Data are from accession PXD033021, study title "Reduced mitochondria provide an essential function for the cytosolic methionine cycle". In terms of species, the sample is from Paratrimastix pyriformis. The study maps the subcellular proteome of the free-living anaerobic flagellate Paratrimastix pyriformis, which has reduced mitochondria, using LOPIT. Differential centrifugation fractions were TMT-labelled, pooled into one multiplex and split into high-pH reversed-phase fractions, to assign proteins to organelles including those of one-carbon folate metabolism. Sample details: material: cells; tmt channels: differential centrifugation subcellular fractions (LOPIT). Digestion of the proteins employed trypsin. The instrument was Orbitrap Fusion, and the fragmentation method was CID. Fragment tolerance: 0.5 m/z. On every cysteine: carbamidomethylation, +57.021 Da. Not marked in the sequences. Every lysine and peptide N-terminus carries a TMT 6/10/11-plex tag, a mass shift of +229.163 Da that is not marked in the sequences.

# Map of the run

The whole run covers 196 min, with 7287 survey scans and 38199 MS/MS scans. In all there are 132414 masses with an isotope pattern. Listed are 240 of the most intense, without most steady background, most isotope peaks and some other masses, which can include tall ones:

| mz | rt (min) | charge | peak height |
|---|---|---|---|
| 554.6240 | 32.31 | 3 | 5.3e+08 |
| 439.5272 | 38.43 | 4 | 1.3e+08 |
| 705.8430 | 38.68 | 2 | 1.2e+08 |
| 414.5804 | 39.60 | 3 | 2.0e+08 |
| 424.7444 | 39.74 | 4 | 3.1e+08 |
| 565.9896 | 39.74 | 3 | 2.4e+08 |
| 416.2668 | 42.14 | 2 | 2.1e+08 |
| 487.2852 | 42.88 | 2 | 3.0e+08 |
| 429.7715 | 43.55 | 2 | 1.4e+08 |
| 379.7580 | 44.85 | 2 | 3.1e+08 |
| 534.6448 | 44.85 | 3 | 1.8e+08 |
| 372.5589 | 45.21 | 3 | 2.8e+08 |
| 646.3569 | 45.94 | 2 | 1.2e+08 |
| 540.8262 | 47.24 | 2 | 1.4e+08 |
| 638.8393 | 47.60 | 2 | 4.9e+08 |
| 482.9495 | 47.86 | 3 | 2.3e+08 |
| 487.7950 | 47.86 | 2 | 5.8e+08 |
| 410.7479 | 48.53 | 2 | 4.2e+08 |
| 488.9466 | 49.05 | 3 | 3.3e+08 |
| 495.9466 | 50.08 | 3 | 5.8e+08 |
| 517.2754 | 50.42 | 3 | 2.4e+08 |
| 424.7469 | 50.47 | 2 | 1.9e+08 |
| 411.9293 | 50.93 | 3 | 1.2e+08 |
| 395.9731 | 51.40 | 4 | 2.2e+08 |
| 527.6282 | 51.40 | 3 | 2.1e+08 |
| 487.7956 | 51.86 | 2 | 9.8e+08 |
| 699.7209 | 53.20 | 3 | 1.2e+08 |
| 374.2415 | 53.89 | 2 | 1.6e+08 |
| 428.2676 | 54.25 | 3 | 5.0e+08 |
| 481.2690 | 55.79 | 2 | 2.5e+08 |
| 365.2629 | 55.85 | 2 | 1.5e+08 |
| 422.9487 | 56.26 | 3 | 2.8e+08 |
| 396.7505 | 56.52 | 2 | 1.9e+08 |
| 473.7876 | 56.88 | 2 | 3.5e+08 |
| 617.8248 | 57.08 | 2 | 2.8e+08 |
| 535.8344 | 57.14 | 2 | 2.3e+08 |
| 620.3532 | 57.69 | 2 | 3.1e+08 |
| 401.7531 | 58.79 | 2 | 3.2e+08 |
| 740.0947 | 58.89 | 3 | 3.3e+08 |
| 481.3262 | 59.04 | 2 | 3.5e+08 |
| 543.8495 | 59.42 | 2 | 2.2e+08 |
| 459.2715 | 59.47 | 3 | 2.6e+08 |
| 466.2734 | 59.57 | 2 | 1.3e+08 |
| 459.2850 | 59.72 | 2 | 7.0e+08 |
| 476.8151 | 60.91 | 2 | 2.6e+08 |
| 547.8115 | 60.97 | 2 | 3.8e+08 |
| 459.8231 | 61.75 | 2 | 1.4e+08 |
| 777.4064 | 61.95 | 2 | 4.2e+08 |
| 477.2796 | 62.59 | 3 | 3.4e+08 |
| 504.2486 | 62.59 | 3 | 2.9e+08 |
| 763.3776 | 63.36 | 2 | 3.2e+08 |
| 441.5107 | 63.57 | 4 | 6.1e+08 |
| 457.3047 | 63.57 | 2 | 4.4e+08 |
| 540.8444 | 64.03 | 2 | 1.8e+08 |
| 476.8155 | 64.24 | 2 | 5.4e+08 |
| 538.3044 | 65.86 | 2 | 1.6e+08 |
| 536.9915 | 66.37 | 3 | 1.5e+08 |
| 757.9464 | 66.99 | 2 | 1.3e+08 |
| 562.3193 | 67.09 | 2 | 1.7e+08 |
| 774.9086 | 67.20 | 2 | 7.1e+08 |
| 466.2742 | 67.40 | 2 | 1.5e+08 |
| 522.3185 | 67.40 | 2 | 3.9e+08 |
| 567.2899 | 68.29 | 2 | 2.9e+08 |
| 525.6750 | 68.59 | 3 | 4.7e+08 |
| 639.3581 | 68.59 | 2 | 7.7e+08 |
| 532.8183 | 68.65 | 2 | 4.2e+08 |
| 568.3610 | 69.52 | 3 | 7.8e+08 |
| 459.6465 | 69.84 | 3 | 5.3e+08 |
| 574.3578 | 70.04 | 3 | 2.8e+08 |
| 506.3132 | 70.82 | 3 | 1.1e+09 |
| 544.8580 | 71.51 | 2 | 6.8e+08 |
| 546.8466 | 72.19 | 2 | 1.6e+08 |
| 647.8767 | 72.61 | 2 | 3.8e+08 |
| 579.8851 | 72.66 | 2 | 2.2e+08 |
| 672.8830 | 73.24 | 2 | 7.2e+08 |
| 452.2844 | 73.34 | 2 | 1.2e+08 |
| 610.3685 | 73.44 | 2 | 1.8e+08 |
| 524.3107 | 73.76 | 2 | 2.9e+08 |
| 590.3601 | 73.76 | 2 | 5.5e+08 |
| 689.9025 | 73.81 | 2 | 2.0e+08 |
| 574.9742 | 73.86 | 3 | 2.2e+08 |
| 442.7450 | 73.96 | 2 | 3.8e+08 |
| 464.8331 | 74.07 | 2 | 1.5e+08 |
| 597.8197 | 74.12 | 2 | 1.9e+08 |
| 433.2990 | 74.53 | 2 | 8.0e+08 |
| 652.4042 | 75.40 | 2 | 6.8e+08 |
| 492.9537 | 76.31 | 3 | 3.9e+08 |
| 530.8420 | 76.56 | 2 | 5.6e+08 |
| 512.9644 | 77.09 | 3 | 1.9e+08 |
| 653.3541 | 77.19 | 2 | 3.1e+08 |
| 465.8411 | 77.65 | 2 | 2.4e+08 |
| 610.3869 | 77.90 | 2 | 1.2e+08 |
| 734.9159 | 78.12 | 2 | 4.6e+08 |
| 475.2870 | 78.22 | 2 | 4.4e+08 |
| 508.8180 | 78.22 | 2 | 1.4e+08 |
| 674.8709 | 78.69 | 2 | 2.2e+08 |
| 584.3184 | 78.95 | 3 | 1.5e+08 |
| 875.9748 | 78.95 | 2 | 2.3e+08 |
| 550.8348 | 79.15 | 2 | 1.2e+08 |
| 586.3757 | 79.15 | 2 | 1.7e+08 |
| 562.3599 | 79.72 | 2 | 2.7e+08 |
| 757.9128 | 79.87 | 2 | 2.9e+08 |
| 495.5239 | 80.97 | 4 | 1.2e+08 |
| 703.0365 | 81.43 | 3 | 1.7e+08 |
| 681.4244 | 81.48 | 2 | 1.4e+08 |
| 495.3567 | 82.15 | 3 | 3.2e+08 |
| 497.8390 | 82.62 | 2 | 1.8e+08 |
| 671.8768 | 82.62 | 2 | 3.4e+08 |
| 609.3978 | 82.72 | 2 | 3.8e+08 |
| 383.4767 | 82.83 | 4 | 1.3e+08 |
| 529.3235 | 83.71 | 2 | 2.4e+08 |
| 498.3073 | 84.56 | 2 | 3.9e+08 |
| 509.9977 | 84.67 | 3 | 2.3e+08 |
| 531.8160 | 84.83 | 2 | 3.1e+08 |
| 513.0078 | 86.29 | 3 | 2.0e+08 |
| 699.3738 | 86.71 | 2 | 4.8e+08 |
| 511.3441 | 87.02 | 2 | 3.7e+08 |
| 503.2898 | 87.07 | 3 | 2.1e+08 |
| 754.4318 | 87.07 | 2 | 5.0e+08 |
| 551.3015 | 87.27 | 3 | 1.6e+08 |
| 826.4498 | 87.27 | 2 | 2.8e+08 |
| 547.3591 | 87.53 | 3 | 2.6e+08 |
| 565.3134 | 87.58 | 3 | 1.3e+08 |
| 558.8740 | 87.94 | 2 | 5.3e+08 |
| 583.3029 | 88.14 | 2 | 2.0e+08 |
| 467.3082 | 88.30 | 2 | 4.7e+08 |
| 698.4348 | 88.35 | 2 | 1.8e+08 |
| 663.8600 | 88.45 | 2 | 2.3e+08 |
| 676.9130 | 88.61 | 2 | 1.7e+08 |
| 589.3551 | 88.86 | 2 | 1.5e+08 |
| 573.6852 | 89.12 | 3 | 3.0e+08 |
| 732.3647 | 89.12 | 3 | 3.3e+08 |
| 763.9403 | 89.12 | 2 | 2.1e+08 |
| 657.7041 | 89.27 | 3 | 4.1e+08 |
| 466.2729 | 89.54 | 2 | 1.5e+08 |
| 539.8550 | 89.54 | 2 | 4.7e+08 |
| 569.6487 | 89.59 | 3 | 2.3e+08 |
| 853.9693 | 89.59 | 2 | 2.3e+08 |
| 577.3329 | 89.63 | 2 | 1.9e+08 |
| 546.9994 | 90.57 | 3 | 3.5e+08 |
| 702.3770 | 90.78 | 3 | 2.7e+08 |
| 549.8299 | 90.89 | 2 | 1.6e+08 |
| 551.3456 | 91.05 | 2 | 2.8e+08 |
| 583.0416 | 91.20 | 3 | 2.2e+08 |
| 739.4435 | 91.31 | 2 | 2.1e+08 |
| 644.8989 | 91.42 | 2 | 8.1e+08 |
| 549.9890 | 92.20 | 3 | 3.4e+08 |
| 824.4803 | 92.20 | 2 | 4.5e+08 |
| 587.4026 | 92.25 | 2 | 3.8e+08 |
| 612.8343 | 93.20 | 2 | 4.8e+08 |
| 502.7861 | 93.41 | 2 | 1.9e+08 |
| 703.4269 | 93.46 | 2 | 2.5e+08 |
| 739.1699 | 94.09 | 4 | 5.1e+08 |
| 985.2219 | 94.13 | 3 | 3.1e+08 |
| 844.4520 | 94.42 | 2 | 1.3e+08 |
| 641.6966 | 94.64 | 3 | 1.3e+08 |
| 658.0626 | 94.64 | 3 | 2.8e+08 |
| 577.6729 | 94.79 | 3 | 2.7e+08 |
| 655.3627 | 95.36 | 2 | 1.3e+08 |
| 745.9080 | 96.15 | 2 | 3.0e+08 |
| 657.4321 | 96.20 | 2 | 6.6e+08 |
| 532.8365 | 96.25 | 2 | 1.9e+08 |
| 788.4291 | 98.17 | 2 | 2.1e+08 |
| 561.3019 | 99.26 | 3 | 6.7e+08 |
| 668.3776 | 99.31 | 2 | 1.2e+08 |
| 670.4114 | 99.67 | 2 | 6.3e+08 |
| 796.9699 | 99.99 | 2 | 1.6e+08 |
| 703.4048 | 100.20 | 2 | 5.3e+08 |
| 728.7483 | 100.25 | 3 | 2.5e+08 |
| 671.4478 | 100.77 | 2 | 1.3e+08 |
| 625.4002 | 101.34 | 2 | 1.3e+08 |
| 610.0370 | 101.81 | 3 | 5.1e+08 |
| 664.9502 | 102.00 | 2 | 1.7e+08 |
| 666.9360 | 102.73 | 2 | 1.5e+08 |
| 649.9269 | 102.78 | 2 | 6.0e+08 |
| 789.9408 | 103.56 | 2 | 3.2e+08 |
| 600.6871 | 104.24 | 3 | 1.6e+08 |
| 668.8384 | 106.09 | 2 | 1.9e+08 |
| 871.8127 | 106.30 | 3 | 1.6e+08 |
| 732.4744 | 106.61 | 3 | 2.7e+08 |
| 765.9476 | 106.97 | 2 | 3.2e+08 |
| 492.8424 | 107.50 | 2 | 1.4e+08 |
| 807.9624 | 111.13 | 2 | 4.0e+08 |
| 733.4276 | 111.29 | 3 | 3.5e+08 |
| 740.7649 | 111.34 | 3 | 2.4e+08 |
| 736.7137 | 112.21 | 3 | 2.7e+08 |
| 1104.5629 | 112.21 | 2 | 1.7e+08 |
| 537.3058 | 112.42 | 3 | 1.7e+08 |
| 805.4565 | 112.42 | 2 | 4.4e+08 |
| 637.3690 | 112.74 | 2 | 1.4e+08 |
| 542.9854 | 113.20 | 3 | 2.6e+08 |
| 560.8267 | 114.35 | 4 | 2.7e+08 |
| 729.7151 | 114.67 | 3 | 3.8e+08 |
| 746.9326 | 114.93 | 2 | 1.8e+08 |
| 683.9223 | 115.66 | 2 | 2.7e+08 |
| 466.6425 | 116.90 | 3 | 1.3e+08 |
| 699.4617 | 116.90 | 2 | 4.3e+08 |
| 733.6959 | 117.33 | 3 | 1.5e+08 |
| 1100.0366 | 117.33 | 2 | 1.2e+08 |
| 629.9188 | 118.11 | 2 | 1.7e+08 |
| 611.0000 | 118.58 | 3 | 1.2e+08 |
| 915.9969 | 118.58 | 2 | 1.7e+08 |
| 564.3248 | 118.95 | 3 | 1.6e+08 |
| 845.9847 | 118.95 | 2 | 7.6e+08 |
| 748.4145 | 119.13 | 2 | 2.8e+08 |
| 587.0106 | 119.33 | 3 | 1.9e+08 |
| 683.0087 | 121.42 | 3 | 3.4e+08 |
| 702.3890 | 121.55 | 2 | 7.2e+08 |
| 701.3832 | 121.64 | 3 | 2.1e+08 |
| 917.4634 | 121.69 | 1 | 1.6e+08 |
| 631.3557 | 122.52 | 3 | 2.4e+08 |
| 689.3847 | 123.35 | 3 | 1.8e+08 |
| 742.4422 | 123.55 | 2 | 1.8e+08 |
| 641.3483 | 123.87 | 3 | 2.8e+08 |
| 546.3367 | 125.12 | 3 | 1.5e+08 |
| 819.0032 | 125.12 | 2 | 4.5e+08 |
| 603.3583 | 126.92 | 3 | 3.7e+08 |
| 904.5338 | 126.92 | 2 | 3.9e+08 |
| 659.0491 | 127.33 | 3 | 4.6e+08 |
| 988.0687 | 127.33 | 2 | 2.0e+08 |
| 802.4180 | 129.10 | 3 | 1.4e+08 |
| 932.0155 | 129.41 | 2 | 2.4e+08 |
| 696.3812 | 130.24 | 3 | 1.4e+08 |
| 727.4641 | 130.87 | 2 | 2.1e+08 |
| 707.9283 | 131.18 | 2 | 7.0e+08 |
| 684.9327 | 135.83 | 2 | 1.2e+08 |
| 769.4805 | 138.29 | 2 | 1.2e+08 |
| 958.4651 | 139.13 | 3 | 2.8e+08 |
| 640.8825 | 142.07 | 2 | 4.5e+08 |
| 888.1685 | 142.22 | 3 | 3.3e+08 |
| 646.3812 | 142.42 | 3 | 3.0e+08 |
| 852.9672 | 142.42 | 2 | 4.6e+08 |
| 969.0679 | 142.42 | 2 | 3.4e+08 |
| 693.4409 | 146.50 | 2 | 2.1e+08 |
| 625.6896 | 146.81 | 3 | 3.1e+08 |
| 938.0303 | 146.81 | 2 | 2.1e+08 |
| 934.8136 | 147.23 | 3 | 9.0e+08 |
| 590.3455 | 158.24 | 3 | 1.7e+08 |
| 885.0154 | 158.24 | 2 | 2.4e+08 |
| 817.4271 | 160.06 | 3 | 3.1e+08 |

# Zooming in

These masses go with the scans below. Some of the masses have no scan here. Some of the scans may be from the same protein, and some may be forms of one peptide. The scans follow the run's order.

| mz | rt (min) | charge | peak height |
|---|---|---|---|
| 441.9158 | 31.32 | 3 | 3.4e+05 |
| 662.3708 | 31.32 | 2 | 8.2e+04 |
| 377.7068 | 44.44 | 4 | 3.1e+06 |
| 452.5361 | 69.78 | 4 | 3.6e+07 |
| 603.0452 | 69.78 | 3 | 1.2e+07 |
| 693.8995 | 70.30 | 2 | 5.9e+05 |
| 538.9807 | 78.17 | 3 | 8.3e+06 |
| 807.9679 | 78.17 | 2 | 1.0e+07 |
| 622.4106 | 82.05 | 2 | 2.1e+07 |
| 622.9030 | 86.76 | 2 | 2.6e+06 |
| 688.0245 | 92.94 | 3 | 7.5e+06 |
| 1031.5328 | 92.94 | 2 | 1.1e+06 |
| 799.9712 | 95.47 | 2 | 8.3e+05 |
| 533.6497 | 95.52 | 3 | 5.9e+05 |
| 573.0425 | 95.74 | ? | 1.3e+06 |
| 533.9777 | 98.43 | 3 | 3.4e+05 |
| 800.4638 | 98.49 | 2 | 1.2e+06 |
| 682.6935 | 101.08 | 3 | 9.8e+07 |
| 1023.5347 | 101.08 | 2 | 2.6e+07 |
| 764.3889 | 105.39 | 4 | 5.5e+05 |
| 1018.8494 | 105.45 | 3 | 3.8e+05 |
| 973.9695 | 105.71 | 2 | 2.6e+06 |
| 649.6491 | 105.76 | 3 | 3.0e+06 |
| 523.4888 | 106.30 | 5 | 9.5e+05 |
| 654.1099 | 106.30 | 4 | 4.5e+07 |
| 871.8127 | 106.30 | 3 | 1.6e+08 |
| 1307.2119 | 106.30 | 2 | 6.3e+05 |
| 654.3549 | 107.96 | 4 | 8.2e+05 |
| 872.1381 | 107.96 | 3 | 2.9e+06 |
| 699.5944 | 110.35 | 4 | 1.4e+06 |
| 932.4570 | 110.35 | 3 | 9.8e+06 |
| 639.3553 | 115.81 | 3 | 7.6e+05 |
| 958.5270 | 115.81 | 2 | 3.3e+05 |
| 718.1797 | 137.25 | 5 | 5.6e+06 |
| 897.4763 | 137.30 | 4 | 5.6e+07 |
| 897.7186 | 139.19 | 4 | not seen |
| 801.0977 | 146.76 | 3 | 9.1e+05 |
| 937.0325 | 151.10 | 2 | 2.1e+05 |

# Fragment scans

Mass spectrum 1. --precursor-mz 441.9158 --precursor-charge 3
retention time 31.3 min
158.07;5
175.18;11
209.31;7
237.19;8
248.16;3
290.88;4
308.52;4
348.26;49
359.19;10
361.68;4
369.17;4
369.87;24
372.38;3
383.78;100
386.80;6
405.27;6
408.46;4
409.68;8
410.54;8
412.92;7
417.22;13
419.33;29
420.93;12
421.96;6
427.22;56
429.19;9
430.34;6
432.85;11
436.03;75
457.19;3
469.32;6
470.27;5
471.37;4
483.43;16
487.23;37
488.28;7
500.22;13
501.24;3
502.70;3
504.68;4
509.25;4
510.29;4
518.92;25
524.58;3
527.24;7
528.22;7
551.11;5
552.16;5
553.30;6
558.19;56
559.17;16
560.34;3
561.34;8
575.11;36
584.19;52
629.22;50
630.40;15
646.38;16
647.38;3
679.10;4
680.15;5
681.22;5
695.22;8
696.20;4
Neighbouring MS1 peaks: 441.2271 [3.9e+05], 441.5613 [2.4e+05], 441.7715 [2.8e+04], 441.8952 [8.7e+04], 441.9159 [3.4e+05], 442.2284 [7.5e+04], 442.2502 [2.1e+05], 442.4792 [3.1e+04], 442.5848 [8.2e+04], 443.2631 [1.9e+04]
Fragment assignments: 175.18 y1 +R | 359.19 y3 +AL | 487.23 y4 +Q | 558.19 y5 +A | 695.22 y6 +H | 348.26 y6 2+ | 429.19 b2 +AQ | 500.22 b3 +A | 629.22 b4 +E | 383.78 b5 2+ +H | 419.33 b6 2+ +A | 483.43 b7 2+ +Q | 518.92 b8 2+ +A | 575.11 b9 2+ +L | 158.07 y1-NH3 | 436.03 precursor-H2O 3+ | 488.28 y4 M+1 | 501.24 b3 M+1 | 559.17 y5 M+1 | 630.40 b4 M+1 | 696.20 y6 M+1
Shortlist:
  AQAEHAQALR, probability 99%
Protein: Sfi1 spindle body domain-containing protein (PAPYR_740, A0ABQ8UW81)

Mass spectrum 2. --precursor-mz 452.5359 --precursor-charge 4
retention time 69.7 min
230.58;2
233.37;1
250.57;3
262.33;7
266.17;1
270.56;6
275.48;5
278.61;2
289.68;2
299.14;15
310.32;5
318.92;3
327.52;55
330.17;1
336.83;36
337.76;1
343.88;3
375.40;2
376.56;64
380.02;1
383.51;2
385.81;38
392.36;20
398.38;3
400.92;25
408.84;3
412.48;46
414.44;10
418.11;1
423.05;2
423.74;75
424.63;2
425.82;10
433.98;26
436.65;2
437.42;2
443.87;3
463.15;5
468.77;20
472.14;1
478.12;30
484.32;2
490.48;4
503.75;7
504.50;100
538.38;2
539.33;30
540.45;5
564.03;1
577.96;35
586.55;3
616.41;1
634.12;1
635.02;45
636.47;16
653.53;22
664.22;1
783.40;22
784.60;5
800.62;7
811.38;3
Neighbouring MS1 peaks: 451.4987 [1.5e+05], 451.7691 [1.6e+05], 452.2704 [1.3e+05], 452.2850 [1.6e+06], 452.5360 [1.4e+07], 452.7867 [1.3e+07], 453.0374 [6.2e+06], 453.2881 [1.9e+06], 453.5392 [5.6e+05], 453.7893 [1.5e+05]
Fragment assignments: 376.56 y1 +K | 539.33 y2 +Y | 653.53 y3 +N | 327.52 y3 2+ | 800.62 y4 +F | 400.92 y4 2+ | 343.88 b2 2+ +KV | 412.48 b3 2+ +H | 299.14 b4 3+ +A | 504.50 b5 2+ +I | 336.83 b5 3+ | 577.96 b6 2+ +F | 385.81 b6 3+ | 635.02 b7 2+ +N | 423.74 b7 3+ | 478.12 b8 3+ +Y | 636.47 y3-NH3 | 540.45 y2 M+1
Shortlist:
  KVHAIFNYK, probability 99%
Protein: Calnexin 1 (PAPYR_8154, A0ABQ8UFE8)

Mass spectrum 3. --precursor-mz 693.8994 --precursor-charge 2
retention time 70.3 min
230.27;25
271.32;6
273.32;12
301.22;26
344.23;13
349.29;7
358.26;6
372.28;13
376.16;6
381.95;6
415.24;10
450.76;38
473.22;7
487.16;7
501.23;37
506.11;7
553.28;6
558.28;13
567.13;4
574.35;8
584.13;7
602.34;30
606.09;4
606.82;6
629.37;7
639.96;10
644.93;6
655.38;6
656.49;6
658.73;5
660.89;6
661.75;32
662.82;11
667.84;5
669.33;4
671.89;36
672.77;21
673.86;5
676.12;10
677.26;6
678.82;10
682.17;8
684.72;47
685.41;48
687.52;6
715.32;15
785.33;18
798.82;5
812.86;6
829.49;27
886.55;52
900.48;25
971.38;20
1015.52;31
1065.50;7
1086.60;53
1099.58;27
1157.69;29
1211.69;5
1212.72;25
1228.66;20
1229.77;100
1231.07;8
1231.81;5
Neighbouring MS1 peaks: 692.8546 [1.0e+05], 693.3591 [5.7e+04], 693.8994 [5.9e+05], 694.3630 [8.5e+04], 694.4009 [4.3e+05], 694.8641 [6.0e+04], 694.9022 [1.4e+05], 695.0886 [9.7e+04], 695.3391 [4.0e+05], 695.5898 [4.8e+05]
Fragment assignments: 487.16 y4 | 558.28 y5 +A | 785.33 y7 +LN | 886.55 y8 +T | 1015.52 y9 +E | 1086.60 y10 +A | 301.22 b1 +A | 372.28 b2 +A | 501.23 b3 +E | 602.34 b4 +T | 715.32 b5 +L | 829.49 b6 +N | 900.48 b7 +A | 1099.58 b9 +AQ | 1212.72 b10 +L | 655.38 y6-NH3 | 273.32 a1 | 344.23 a2 | 473.22 a3 | 574.35 a4 | 684.72 precursor-H2O 2+
Shortlist:
  AAETLNAAQLR, probability 99%
Protein: Sfi1 spindle body domain-containing protein (PAPYR_740, A0ABQ8UW81)

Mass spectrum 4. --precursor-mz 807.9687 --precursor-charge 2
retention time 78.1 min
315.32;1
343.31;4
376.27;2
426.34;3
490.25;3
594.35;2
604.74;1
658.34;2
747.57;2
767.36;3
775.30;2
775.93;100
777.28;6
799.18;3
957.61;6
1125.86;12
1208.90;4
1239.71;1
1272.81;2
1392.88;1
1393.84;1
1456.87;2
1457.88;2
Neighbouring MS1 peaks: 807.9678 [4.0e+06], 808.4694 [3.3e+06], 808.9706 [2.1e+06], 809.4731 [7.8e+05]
Fragment assignments: 376.27 y1 +K | 747.57 y4 +NQE | 957.61 y6 +PL | 1125.86 y8 +PA | 343.31 b1 +L | 490.25 b2 +M(+15.99) | 658.34 b4 +PA | 1239.71 b9 | 315.32 a1 | 799.18 precursor-H2O 2+
Shortlist:
  LM(+15.99)PAPLNQEK, probability 99%
Protein: Calnexin 1 (PAPYR_8154, A0ABQ8UFE8)

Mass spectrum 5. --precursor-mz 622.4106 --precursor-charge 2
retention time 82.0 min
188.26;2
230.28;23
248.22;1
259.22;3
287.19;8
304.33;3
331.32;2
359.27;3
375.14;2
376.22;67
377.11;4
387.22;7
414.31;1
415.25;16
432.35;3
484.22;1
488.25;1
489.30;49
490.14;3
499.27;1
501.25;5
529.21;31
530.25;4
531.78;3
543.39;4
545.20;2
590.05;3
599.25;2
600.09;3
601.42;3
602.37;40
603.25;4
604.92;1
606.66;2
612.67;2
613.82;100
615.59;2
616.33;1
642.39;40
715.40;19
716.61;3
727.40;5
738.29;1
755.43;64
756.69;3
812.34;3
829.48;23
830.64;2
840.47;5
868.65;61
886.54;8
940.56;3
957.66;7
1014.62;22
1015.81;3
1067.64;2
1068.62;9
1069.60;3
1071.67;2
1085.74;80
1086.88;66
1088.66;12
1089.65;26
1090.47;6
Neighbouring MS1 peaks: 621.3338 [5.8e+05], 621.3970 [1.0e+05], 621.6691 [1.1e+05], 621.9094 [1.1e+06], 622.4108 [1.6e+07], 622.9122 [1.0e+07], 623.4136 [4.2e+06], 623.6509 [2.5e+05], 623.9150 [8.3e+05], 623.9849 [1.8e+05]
Fragment assignments: 376.22 y1 +K | 489.30 y2 +I | 602.37 y3 +L | 715.40 y4 +L | 829.48 y5 +N | 957.66 y6 +Q | 287.19 b1 +G | 415.25 b2 +Q | 529.21 b3 +N | 642.39 b4 +L | 755.43 b5 +L | 868.65 b6 +I | 359.27 y1-NH3 | 940.56 y6-NH3 | 259.22 a1 | 387.22 a2 | 501.25 a3 | 727.40 a5 | 840.47 a6 | 613.82 precursor-H2O 2+ | 377.11 y1 M+1 | 490.14 y2 M+1 | 530.25 b3 M+1 | 603.25 y3 M+1 | 830.64 y5 M+1
Shortlist:
  GQNLLIK, probability 99%
Protein: Calnexin 1 (PAPYR_8154, A0ABQ8UFE8)

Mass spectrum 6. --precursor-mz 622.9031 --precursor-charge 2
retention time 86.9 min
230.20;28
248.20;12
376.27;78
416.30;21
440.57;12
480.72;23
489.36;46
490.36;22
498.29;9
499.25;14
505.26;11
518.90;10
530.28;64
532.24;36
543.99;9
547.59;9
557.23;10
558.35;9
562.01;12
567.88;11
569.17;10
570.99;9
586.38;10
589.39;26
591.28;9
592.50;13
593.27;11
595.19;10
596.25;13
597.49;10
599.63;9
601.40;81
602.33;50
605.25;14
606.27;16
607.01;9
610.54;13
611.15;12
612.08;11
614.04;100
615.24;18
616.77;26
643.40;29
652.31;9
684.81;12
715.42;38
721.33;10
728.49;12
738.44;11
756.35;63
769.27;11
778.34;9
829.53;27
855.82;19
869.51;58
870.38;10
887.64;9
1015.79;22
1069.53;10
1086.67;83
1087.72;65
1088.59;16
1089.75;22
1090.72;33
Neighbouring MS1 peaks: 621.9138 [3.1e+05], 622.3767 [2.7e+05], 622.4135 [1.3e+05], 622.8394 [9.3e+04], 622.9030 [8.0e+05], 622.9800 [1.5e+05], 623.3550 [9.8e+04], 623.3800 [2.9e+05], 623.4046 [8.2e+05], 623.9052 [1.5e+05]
Compared with scan 5, the neutral mass is about 0.98 Da heavier. Shared peaks include scan 5's y1, y2, y4 and y5.
Fragment assignments: 376.27 y1 +K | 489.36 y2 +I | 715.42 y4 +LL | 829.53 y5 +N | 416.30 b2 +GQ(+0.98) | 530.28 b3 +N | 643.40 b4 +L | 756.35 b5 +L | 869.51 b6 +I | 738.44 b5-H2O | 728.49 a5 | 614.04 precursor-H2O 2+ | 870.38 b6 M+1
Shortlist:
  GQ(+0.98)NLLIK, probability 95%
Protein: Calnexin 1 (PAPYR_8154, A0ABQ8UFE8)

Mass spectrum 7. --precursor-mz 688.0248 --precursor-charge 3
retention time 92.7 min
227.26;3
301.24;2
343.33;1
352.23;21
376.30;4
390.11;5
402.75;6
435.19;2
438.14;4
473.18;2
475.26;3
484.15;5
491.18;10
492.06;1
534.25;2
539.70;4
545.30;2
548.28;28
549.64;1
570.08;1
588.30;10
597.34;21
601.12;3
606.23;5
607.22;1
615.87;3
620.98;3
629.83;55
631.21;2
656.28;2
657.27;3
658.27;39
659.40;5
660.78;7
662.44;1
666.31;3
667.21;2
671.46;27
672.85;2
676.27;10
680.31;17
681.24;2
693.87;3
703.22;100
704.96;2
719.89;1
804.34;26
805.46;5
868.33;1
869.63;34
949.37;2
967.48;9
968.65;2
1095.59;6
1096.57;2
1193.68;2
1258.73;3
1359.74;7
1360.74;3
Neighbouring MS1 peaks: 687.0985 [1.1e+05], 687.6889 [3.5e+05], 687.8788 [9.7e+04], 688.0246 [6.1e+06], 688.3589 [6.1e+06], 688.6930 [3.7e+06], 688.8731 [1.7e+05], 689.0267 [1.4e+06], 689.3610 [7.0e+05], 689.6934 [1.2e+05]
Fragment assignments: 376.30 y1 +K | 491.18 y2 +D | 606.23 y3 +D | 703.22 y4 +P | 352.23 y4 2+ | 804.34 y5 +T | 402.75 y5 2+ | 967.48 y6 +Y | 597.34 y8 2+ +PE | 545.30 b3 +APM(+15.99) | 658.27 b4 +I | 869.63 b6 +PN | 1095.59 b8 +PE | 548.28 b8 2+ | 1258.73 b9 +Y | 629.83 b9 2+ | 1359.74 b10 +T | 680.31 b10 2+ | 473.18 y2-H2O | 693.87 y10-H2O 2+ | 620.98 b9-H2O 2+ | 671.46 b10-H2O 2+ | 588.30 y3-H2O or y8-H2O 2+ | 492.06 y2 M+1 | 607.22 y3 M+1 | 659.40 b4 M+1 | 805.46 y5 M+1 | 968.65 y6 M+1 | 1360.74 b10 M+1
Shortlist:
  APM(+15.99)IPNPEYTPDDK, probability 99%
Protein: Calnexin 1 (PAPYR_8154, A0ABQ8UFE8)

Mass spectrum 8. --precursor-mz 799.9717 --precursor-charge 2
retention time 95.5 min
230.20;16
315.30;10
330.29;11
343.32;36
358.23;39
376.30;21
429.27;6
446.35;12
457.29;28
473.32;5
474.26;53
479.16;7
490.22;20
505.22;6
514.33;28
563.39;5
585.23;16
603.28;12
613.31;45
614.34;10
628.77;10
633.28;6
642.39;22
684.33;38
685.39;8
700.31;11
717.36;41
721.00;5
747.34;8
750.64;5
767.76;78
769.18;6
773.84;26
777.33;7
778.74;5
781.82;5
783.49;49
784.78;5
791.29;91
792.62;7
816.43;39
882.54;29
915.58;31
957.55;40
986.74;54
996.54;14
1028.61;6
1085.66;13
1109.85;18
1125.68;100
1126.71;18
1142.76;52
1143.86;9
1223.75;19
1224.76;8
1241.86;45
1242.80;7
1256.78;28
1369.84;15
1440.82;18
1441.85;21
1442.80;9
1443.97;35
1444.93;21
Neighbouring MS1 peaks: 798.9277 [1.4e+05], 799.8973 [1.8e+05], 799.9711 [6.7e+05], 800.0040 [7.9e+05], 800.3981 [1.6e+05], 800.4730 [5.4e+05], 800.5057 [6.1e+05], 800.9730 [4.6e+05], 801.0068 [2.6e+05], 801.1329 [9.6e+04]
Against scan 4, this peptide measures about 15.99 Da lighter. Recurring here: scan 4's b1, y1, y4, y6 and y8. Shifted by that mass: that scan's b2 to 474.26, b4 to 642.39, b9 to 1223.75.
Fragment assignments: 376.30 y1 +K | 505.22 y2 +E | 633.28 y3 +Q | 747.34 y4 +N | 957.55 y6 +PL | 479.16 y6 2+ | 1028.61 y7 +A | 1125.68 y8 +P | 563.39 y8 2+ | 1256.78 y9 +M | 628.77 y9 2+ | 343.32 b1 +L | 474.26 b2 +M | 642.39 b4 +PA | 1223.75 b9 | 358.23 y1-H2O | 457.29 b2-NH3 | 315.30 a1 | 446.35 a2 | 791.29 precursor-H2O 2+ | 1126.71 y8 M+1 | 1224.76 b9 M+1
Shortlist:
  LMPAPLNQEK, probability 99%
Protein: Calnexin 1 (PAPYR_8154, A0ABQ8UFE8)

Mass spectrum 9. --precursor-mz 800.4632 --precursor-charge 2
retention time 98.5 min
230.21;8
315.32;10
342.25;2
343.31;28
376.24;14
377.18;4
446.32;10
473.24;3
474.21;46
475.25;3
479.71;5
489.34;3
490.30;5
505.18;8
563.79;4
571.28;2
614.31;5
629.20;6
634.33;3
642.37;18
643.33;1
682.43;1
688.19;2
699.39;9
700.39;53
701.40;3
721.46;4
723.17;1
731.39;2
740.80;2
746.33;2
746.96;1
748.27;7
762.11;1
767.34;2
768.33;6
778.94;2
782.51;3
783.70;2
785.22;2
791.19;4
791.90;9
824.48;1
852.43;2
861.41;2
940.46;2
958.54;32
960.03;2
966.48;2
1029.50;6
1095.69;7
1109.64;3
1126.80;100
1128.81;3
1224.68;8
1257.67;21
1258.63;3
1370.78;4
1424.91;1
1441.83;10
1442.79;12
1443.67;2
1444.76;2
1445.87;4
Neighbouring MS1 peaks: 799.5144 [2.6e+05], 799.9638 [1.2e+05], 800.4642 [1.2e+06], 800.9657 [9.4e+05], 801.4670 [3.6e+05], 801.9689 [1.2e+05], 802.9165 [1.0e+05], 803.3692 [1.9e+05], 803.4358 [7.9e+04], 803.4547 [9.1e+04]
Relative to scan 8, the neutral mass is about 0.98 Da heavier. The peaks in common include scan 8's b1, b2, b4, y1, y2 and y8 2+.
Fragment assignments: 376.24 y1 +K | 505.18 y2 +E | 634.33 y3 +Q(+0.98) | 748.27 y4 +N | 958.54 y6 +PL | 479.71 y6 2+ | 1029.50 y7 +A | 1126.80 y8 +P | 563.79 y8 2+ | 1257.67 y9 +M | 343.31 b1 +L | 474.21 b2 +M | 571.28 b3 +P | 642.37 b4 +A | 852.43 b6 +PL | 966.48 b7 +N | 1095.69 b8 +Q(+0.98) | 1224.68 b9 +E | 1109.64 y8-NH3 | 721.46 b5-H2O | 315.32 a1 | 446.32 a2 | 614.31 a4 | 377.18 y1 M+1 | 475.25 b2 M+1 | 643.33 b4 M+1 | 1258.63 y9 M+1
Shortlist:
  LMPAPLNQ(+0.98)EK, probability 99%
Protein: Calnexin 1 (PAPYR_8154, A0ABQ8UFE8)

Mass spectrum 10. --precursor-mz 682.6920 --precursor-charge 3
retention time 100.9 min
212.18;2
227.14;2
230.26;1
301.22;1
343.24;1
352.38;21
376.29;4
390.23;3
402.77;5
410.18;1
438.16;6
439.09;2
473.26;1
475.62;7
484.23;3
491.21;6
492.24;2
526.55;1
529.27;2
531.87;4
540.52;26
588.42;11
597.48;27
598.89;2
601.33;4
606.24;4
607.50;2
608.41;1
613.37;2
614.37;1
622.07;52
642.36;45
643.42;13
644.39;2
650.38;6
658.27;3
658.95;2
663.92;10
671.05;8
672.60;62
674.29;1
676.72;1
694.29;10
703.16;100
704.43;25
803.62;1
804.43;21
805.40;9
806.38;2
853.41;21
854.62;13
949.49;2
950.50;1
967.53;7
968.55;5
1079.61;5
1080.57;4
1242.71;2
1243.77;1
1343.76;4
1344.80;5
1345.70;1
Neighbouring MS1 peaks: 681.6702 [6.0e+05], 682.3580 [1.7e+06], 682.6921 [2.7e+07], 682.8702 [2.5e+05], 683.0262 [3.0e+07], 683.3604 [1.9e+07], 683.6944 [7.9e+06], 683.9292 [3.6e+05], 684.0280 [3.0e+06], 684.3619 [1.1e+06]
Against scan 7, the neutral mass is about 16.00 Da lighter. Shared peaks include that scan's y1, y2, y3, y4 2+, y5, y5 2+, y6 and y8 2+. Moved by the same mass, divided by the ion's charge: that scan's b4 to 642.36, b6 to 853.41, b8 to 1079.61, b8 2+ to 540.52, b9 2+ to 622.07.
Fragment assignments: 376.29 y1 +K | 491.21 y2 +D | 606.24 y3 +D | 352.38 y4 2+ +P | 804.43 y5 +T | 402.77 y5 2+ | 967.53 y6 +Y | 484.23 y6 2+ | 597.48 y8 2+ +PE | 642.36 b4 | 853.41 b6 +PN | 1079.61 b8 +PE | 540.52 b8 2+ | 622.07 b9 2+ +Y | 1343.76 b10 +T | 672.60 b10 2+ | 588.42 y8-H2O 2+ or y3-H2O | 694.29 y10-NH3 2+ or y10-H2O 2+ | 703.16 y4 or y10 2+ | 492.24 y2 M+1 | 643.42 b4 M+1 | 805.40 y5 M+1 | 968.55 y6 M+1 | 1080.57 b8 M+1
Shortlist:
  APMIPNPEYTPDDK, probability 99%
Protein: Calnexin 1 (PAPYR_8154, A0ABQ8UFE8)

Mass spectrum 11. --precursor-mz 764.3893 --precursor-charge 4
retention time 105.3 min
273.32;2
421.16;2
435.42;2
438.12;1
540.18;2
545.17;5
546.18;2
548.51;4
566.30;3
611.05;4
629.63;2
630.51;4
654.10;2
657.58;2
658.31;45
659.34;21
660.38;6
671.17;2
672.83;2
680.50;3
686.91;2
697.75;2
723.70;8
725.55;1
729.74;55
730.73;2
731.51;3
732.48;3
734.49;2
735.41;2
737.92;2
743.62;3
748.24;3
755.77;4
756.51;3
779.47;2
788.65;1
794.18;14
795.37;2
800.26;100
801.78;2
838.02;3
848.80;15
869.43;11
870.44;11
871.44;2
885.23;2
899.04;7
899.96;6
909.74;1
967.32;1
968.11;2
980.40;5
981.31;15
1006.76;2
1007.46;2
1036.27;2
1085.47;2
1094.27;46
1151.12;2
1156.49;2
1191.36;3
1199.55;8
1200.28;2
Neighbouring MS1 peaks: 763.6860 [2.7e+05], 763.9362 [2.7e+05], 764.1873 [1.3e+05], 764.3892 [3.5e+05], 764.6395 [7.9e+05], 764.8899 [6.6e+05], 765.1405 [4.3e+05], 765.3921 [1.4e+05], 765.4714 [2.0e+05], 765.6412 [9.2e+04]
Compared with scan 7, this peptide measures about 992.48 Da heavier. Recurring here: that scan's b3, b4 and b6. Moved by the same mass, divided by the ion's charge: scan 7's y4 2+ to 848.80 (y12 2+ here), y5 2+ to 899.04 (y13 2+ here).
Fragment assignments: 800.26 y11 2+ | 848.80 y12 2+ +P | 899.04 y13 2+ +T | 980.40 y14 2+ +Y | 654.10 y14 3+ | 729.74 y16 3+ +PE | 1199.55 y18 2+ +PN | 545.17 b3 +APM(+15.99) | 658.31 b4 +I | 869.43 b6 +PN | 794.18 y18-NH3 3+ or y18-H2O 3+ | 546.18 b3 M+1 | 659.34 b4 M+1
Shortlist:
  APM(+15.99)IPNPEYTPDDKLYLQDGM(+15.99)R, probability 90%
Protein: Calnexin 1 (PAPYR_8154, A0ABQ8UFE8)

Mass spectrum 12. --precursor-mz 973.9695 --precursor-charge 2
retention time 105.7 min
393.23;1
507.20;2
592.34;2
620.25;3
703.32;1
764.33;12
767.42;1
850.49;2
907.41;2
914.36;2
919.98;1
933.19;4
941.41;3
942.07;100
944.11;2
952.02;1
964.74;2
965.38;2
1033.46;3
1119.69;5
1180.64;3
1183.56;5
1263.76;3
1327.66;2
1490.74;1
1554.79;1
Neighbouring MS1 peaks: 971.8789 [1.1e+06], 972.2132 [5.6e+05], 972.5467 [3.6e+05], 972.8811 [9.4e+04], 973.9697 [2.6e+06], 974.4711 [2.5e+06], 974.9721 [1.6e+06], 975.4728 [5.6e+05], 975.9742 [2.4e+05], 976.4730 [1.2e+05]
Fragment assignments: 764.33 y7 | 1033.46 y10 +GPD | 1180.64 y11 +F | 393.23 b1 +Y | 620.25 b3 +NI | 767.42 b4 +M(+15.99) | 914.36 b5 +F | 1183.56 b8 +GPD | 592.34 a3
Shortlist:
  YNIM(+15.99)FGPDICGTGTR, probability 90%
Protein: Calnexin 1 (PAPYR_8154, A0ABQ8UFE8)

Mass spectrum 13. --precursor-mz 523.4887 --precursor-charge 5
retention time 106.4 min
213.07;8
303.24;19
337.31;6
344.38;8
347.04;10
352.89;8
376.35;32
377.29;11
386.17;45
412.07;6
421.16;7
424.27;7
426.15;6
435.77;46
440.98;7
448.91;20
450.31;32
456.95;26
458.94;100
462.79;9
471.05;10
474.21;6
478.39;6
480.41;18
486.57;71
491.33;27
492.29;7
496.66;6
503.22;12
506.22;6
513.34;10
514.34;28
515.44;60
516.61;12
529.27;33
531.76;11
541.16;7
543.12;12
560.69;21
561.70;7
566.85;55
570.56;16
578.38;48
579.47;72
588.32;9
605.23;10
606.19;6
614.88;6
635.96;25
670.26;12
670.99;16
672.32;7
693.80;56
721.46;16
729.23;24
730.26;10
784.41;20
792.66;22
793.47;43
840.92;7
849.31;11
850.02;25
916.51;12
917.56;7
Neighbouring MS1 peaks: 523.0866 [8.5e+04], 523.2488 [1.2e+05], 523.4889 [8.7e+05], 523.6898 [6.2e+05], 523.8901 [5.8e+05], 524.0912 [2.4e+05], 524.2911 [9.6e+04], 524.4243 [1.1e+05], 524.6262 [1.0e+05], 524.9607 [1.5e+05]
Fragment assignments: 376.35 y1 +K | 491.33 y2 +D | 605.23 y3 +N | 303.24 y3 2+ | 352.89 y4 2+ +V | 916.51 y6 +PD | 458.94 y6 2+ | 515.44 y7 2+ +I | 579.47 y8 2+ +Q | 614.88 y9 2+ +A | 672.32 y10 2+ +D | 435.77 b4 2+ | 578.38 b6 2+ +WV | 635.96 b7 2+ +D | 693.80 b8 2+ +D | 729.23 b9 2+ +A | 474.21 y2-NH3 | 588.32 y3-NH3 | 377.29 y1 M+1 | 492.29 y2 M+1 | 917.56 y6 M+1
Shortlist:
  KPADWVDDAQIPDVNDK, probability 99%
Protein: Calnexin 1 (PAPYR_8154, A0ABQ8UFE8)

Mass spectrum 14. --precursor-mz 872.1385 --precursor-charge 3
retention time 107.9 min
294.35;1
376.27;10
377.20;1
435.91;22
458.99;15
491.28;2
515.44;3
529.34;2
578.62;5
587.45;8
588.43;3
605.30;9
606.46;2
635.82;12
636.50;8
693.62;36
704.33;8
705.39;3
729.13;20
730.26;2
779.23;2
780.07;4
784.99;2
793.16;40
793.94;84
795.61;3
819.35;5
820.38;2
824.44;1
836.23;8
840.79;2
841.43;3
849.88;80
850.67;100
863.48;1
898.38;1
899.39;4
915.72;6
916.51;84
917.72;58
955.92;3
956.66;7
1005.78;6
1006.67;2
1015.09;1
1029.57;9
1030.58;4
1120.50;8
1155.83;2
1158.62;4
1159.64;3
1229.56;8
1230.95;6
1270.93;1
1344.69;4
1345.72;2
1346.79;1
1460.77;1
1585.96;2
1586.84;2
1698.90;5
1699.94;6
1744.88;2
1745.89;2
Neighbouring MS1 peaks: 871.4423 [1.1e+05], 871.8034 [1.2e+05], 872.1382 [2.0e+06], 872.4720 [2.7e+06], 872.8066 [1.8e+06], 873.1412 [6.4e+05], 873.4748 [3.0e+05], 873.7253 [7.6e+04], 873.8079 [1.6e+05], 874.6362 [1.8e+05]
Against scan 13, this peptide measures about 0.99 Da heavier. Shared peaks include scan 13's b8 2+, b9 2+, y1, y2, y3, y6, y6 2+ and y7 2+.
Fragment assignments: 376.27 y1 +K | 491.28 y2 +D | 605.30 y3 +N | 704.33 y4 +V | 819.35 y5 +D | 916.51 y6 +P | 458.99 y6 2+ | 1029.57 y7 +I | 515.44 y7 2+ | 1158.62 y8 +Q(+0.98) | 1229.56 y9 +A | 1344.69 y10 +D | 780.07 y12 2+ +VD | 1744.88 y13 +W | 587.45 b1 +K | 435.91 b4 2+ +PAD | 578.62 b6 2+ +WV | 635.82 b7 2+ +D | 693.62 b8 2+ +D | 729.13 b9 2+ +A | 793.16 b10 2+ +Q(+0.98) | 1698.90 b11 +I | 849.88 b11 2+ | 955.92 b13 2+ +PD | 899.39 y6-NH3 | 377.20 y1 M+1 | 588.43 b1 M+1 | 606.46 y3 M+1 | 705.39 y4 M+1 | 820.38 y5 M+1 | 1030.58 y7 M+1 | 1159.64 y8 M+1 | 1345.72 y10 M+1 | 1699.94 b11 M+1 | 1745.89 y13 M+1
Shortlist:
  KPADWVDDAQ(+0.98)IPDVNDK, probability 98%
Protein: Calnexin 1 (PAPYR_8154, A0ABQ8UFE8)

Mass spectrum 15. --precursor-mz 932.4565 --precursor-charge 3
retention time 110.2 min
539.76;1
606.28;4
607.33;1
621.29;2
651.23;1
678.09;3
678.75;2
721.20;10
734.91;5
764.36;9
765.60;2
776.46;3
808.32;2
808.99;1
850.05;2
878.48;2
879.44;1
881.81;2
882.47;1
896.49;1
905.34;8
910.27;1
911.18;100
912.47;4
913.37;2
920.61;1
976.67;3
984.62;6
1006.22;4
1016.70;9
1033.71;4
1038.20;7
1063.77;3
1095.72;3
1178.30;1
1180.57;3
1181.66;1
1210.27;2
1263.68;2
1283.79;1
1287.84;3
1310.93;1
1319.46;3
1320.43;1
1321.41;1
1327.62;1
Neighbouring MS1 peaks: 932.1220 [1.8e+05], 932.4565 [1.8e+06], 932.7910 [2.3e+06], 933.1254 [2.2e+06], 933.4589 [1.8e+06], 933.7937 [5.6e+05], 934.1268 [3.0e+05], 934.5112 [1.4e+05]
Fragment assignments: 764.36 y7 | 1180.57 y11 | 1038.20 y16 2+ | 1095.72 y17 2+ +D | 1210.27 y20 2+ +GGD | 606.28 b4 | 734.91 b9 2+ | 808.32 b10 2+ +M(+15.99) | 881.81 b11 2+ +F | 1016.70 b14 2+ +GPD | 721.20 b5 or y13 2+ | 607.33 b4 M+1 | 1181.66 y11 M+1
Shortlist:
  FGGDDKYNIM(+15.99)FGPDICGTGTR, probability 99%
Protein: Calnexin 1 (PAPYR_8154, A0ABQ8UFE8)

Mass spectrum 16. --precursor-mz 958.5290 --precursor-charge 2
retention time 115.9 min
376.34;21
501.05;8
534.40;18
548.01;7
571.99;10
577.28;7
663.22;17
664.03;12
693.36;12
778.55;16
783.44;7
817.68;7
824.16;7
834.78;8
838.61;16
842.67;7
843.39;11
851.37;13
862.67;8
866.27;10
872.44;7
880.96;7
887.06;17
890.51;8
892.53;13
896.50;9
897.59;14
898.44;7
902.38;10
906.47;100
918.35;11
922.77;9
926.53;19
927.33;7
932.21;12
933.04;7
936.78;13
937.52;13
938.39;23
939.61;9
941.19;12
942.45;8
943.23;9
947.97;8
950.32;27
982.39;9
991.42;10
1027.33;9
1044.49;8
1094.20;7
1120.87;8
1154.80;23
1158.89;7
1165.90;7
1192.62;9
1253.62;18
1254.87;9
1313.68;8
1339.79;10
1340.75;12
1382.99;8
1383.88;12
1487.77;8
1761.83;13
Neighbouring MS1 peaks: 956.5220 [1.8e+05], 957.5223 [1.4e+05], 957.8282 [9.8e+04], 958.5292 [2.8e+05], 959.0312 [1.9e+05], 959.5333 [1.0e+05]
Fragment assignments: 376.34 y1 +K | 534.40 y3 +SA | 663.22 y4 +E | 890.51 y6 +QV | 991.42 y7 +T | 1339.79 y10 +SNF | 577.28 b3 +SIF | 778.55 b5 +SN | 1154.80 b8 +FTQ | 1253.62 b9 +V | 1382.99 b10 +E | 872.44 y6-H2O | 897.59 a6
Shortlist:
  SIFSNFTQVESAK, probability 99%
Protein: Uncharacterized protein (PAPYR_2136, A0ABQ8UQW6)

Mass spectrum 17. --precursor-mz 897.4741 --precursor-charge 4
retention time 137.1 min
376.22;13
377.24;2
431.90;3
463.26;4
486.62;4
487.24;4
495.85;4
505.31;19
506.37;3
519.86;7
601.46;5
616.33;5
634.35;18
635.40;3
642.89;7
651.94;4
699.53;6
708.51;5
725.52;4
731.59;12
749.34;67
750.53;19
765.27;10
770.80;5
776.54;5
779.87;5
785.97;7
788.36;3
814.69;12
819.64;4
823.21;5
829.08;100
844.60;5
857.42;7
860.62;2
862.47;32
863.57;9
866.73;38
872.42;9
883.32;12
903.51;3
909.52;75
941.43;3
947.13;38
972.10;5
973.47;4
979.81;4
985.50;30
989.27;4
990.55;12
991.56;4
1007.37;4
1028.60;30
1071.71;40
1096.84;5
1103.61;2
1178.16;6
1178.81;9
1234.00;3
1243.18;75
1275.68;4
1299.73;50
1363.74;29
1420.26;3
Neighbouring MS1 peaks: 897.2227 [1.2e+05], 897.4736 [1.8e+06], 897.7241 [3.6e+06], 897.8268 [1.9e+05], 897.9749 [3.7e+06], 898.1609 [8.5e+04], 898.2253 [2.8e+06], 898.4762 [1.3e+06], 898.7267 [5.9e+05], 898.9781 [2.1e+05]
Fragment assignments: 376.22 y1 +K | 505.31 y2 +E | 634.35 y3 +E | 749.34 y4 +D | 862.47 y5 +I | 431.90 y5 2+ | 990.55 y6 +Q | 495.85 y6 2+ | 1103.61 y7 +I | 788.36 b5 | 463.26 b6 2+ +H | 519.86 b7 2+ +L | 601.46 b8 2+ +Y | 651.94 b9 2+ +T | 708.51 b10 2+ +L | 765.27 b11 2+ +I | 814.69 b12 2+ +V | 883.32 b13 2+ +H | 989.27 b15 2+ +PD | 731.59 b17 3+ +NT | 1178.16 b18 2+ +Y | 829.08 b19 3+ +E | 866.73 b20 3+ +I | 909.52 b21 3+ +Q | 947.13 b22 3+ +I | 985.50 b23 3+ +D | 1028.60 b24 3+ +E | 616.33 y3-H2O | 973.47 y6-NH3 | 377.24 y1 M+1 | 506.37 y2 M+1 | 635.40 y3 M+1 | 750.53 y4 M+1 | 863.57 y5 M+1 | 991.56 y6 M+1
Shortlist:
  TDQLTHLYTLIVHPDNTYEIQIDEEK, probability 99%
Protein: Calnexin 1 (PAPYR_8154, A0ABQ8UFE8)

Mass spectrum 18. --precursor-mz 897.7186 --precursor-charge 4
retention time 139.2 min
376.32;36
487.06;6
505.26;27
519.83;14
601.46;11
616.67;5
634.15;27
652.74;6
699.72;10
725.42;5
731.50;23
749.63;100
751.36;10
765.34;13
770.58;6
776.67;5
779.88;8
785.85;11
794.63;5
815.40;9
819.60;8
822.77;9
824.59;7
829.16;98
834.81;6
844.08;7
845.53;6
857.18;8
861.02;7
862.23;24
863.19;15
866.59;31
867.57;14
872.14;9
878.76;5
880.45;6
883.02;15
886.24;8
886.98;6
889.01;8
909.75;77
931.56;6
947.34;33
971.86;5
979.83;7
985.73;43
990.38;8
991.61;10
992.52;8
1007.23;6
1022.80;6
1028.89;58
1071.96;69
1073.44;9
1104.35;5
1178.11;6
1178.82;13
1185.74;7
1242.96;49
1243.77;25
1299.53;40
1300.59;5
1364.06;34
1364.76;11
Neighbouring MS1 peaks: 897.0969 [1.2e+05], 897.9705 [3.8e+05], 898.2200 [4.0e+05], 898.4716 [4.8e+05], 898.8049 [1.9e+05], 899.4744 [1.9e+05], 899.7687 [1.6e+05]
Compared with scan 17, this peptide measures about 0.98 Da heavier. Recurring here: that scan's b23 3+, b24 3+, y1, y2, y3, y4, y5 and y6.
Fragment assignments: 376.32 y1 +K | 505.26 y2 +E | 634.15 y3 +E | 749.63 y4 +D | 862.23 y5 +I | 990.38 y6 +Q | 519.83 b7 2+ | 601.46 b8 2+ +Y | 765.34 b11 2+ +TLI | 883.02 b13 2+ +VH | 931.56 b14 2+ +P | 1178.82 b18 2+ | 1242.96 b19 2+ +E | 829.16 b19 3+ | 1299.53 b20 2+ +I | 1364.06 b21 2+ +Q | 909.75 b21 3+ | 947.34 b22 3+ +I | 985.73 b23 3+ +D | 1028.89 b24 3+ +E | 1071.96 b25 3+ +E | 863.19 y5 M+1
Shortlist:
  TDQLTHLYTLIVHPDN(+0.98)TYEIQIDEEK, probability 55%
  TDQLTHLYTLIVHPDNTYEIQ(+0.98)IDEEK, probability 30%
Protein: Calnexin 1 (PAPYR_8154, A0ABQ8UFE8)

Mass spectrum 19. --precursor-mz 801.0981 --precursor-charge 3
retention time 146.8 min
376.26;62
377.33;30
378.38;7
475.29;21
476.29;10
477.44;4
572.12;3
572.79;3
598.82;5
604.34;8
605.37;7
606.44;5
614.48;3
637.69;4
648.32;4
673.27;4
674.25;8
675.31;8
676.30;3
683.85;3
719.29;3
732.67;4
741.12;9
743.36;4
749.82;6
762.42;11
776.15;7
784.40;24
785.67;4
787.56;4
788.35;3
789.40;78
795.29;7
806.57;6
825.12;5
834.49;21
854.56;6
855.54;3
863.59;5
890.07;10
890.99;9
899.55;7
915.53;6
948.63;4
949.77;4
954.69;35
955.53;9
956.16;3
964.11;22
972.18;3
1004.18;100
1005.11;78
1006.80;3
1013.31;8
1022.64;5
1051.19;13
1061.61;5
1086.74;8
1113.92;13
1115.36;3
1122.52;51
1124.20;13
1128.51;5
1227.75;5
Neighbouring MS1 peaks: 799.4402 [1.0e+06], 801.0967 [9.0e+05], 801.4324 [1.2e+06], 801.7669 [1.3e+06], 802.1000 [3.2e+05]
Fragment assignments: 376.26 y1 +K | 475.29 y2 +V | 604.34 y3 +E | 675.31 y4 +A | 806.57 y5 +M | 1128.51 y8 +AND(+21.98) | 614.48 y9 2+ +V | 784.40 y12 2+ +NII | 915.53 y14 2+ +FD | 972.18 y15 2+ +I | 1022.64 y16 2+ +T | 1051.19 y17 2+ +G | 834.49 b6 | 1061.61 b8 +NI | 899.55 b15 2+ | 964.11 b16 2+ +E | 789.40 b13-H2O 2+ or y5-NH3 | 1013.31 b17 2+ or y16-H2O 2+ | 676.30 y4 M+1
Shortlist:
  AGTIFDNIIVANDMAEVK plus a sodium ion in place of a proton (+21.982 Da), site not determined, probability 90%
Protein: Calnexin 1 (PAPYR_8154, A0ABQ8UFE8)

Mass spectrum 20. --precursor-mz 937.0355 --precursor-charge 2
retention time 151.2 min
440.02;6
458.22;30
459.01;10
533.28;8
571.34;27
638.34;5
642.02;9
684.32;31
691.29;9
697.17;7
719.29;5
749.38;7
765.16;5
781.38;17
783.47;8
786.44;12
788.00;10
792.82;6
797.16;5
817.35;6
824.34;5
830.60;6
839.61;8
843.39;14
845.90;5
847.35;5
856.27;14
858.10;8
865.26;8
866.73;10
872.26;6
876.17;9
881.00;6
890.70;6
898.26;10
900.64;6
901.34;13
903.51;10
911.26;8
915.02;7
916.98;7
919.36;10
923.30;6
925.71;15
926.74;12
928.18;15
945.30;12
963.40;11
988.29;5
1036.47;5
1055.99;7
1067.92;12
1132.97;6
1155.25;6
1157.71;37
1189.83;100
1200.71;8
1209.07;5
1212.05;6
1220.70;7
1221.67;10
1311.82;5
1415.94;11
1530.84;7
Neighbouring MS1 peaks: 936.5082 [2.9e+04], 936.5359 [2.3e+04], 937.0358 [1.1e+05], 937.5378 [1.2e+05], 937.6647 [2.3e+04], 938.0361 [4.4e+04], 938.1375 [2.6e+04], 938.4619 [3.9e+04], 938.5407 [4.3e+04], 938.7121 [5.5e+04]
Fragment assignments: 963.40 y5 | 1189.83 y7 +PE | 1415.94 y9 +LI | 1530.84 y10 +D | 458.22 b2 +LD | 571.34 b3 +L | 684.32 b4 +I | 781.38 b5 +P | 1311.82 b9 | 928.18 precursor-H2O 2+
Shortlist:
  LDLIPETNWWK, probability 80%
  another sequence or form, probability 20%
Protein: Sfi1 spindle body domain-containing protein (PAPYR_740, A0ABQ8UW81), if the peptide is right

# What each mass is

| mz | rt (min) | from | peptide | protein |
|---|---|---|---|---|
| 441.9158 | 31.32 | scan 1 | AQAEHAQALR | Sfi1 spindle body domain-containing protein (A0ABQ8UW81) |
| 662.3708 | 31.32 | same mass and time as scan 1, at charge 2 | AQAEHAQALR | Sfi1 spindle body domain-containing protein (A0ABQ8UW81) |
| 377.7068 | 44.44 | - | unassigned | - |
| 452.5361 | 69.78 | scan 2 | KVHAIFNYK | Calnexin 1 (A0ABQ8UFE8) |
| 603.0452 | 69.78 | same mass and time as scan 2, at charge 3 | KVHAIFNYK | Calnexin 1 (A0ABQ8UFE8) |
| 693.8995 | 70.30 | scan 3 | AAETLNAAQLR | Sfi1 spindle body domain-containing protein (A0ABQ8UW81) |
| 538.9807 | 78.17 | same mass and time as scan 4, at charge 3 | LM(+15.99)PAPLNQEK | Calnexin 1 (A0ABQ8UFE8) |
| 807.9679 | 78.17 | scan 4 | LM(+15.99)PAPLNQEK | Calnexin 1 (A0ABQ8UFE8) |
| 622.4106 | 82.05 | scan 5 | GQNLLIK | Calnexin 1 (A0ABQ8UFE8) |
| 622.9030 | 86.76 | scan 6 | GQ(+0.98)NLLIK | Calnexin 1 (A0ABQ8UFE8) |
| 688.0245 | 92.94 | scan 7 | APM(+15.99)IPNPEYTPDDK | Calnexin 1 (A0ABQ8UFE8) |
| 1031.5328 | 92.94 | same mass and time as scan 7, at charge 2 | APM(+15.99)IPNPEYTPDDK | Calnexin 1 (A0ABQ8UFE8) |
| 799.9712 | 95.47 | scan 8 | LMPAPLNQEK | Calnexin 1 (A0ABQ8UFE8) |
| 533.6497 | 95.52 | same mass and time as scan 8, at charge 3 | LMPAPLNQEK | Calnexin 1 (A0ABQ8UFE8) |
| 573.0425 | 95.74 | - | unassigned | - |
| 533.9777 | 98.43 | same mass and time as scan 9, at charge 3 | LMPAPLNQ(+0.98)EK | Calnexin 1 (A0ABQ8UFE8) |
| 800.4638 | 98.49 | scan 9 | LMPAPLNQ(+0.98)EK | Calnexin 1 (A0ABQ8UFE8) |
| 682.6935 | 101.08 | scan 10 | APMIPNPEYTPDDK | Calnexin 1 (A0ABQ8UFE8) |
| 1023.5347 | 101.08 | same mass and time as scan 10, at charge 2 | APMIPNPEYTPDDK | Calnexin 1 (A0ABQ8UFE8) |
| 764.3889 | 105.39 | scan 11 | APM(+15.99)IPNPEYTPDDKLYLQDGM(+15.99)R | Calnexin 1 (A0ABQ8UFE8) |
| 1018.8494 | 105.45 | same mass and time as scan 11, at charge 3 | APM(+15.99)IPNPEYTPDDKLYLQDGM(+15.99)R | Calnexin 1 (A0ABQ8UFE8) |
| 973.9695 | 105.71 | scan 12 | YNIM(+15.99)FGPDICGTGTR | Calnexin 1 (A0ABQ8UFE8) |
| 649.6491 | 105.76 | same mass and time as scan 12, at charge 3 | YNIM(+15.99)FGPDICGTGTR | Calnexin 1 (A0ABQ8UFE8) |
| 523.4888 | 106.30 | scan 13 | KPADWVDDAQIPDVNDK | Calnexin 1 (A0ABQ8UFE8) |
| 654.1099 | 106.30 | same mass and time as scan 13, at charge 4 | KPADWVDDAQIPDVNDK | Calnexin 1 (A0ABQ8UFE8) |
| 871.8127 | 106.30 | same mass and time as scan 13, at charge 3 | KPADWVDDAQIPDVNDK | Calnexin 1 (A0ABQ8UFE8) |
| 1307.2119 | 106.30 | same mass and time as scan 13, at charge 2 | KPADWVDDAQIPDVNDK | Calnexin 1 (A0ABQ8UFE8) |
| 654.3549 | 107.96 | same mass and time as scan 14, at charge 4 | KPADWVDDAQ(+0.98)IPDVNDK | Calnexin 1 (A0ABQ8UFE8) |
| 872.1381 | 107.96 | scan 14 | KPADWVDDAQ(+0.98)IPDVNDK | Calnexin 1 (A0ABQ8UFE8) |
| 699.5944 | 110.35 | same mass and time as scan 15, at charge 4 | FGGDDKYNIM(+15.99)FGPDICGTGTR | Calnexin 1 (A0ABQ8UFE8) |
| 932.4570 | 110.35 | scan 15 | FGGDDKYNIM(+15.99)FGPDICGTGTR | Calnexin 1 (A0ABQ8UFE8) |
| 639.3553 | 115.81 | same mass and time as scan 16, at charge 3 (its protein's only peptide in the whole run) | SIFSNFTQVESAK | Uncharacterized protein (A0ABQ8UQW6) (rests on one peptide) |
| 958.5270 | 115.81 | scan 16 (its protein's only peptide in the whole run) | SIFSNFTQVESAK | Uncharacterized protein (A0ABQ8UQW6) (rests on one peptide) |
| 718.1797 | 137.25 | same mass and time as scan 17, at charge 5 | TDQLTHLYTLIVHPDNTYEIQIDEEK | Calnexin 1 (A0ABQ8UFE8) |
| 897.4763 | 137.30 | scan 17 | TDQLTHLYTLIVHPDNTYEIQIDEEK | Calnexin 1 (A0ABQ8UFE8) |
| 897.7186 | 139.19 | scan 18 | TDQLTHLYTLIVHPDN(+0.98)TYEIQIDEEK (site uncertain) | Calnexin 1 (A0ABQ8UFE8) |
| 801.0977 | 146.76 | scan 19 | AGTIFDNIIVANDMAEVK + a sodium ion in place of a proton (+21.982 Da) (site open) | Calnexin 1 (A0ABQ8UFE8) |
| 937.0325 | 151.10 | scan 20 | LDLIPETNWWK (uncertain) | Sfi1 spindle body domain-containing protein (A0ABQ8UW81), if the peptide is right |

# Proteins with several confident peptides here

- Scans 1 and 3: 2 peptides of Sfi1 spindle body domain-containing protein (PAPYR_740, A0ABQ8UW81). These scans cover residues 2970-2980 and 3370-3379 of its 4029 residues. Scan 20 may belong here too.
- Scans 2, 4, 5, 6, 7, 8, 9, 10, 11, 12, 13, 14, 15, 17, 18 and 19: 10 peptides of Calnexin 1 (PAPYR_8154, A0ABQ8UFE8). These scans cover residues 151-197, 204-229, 254-270, 330-351 and 362-379 of its 877 residues.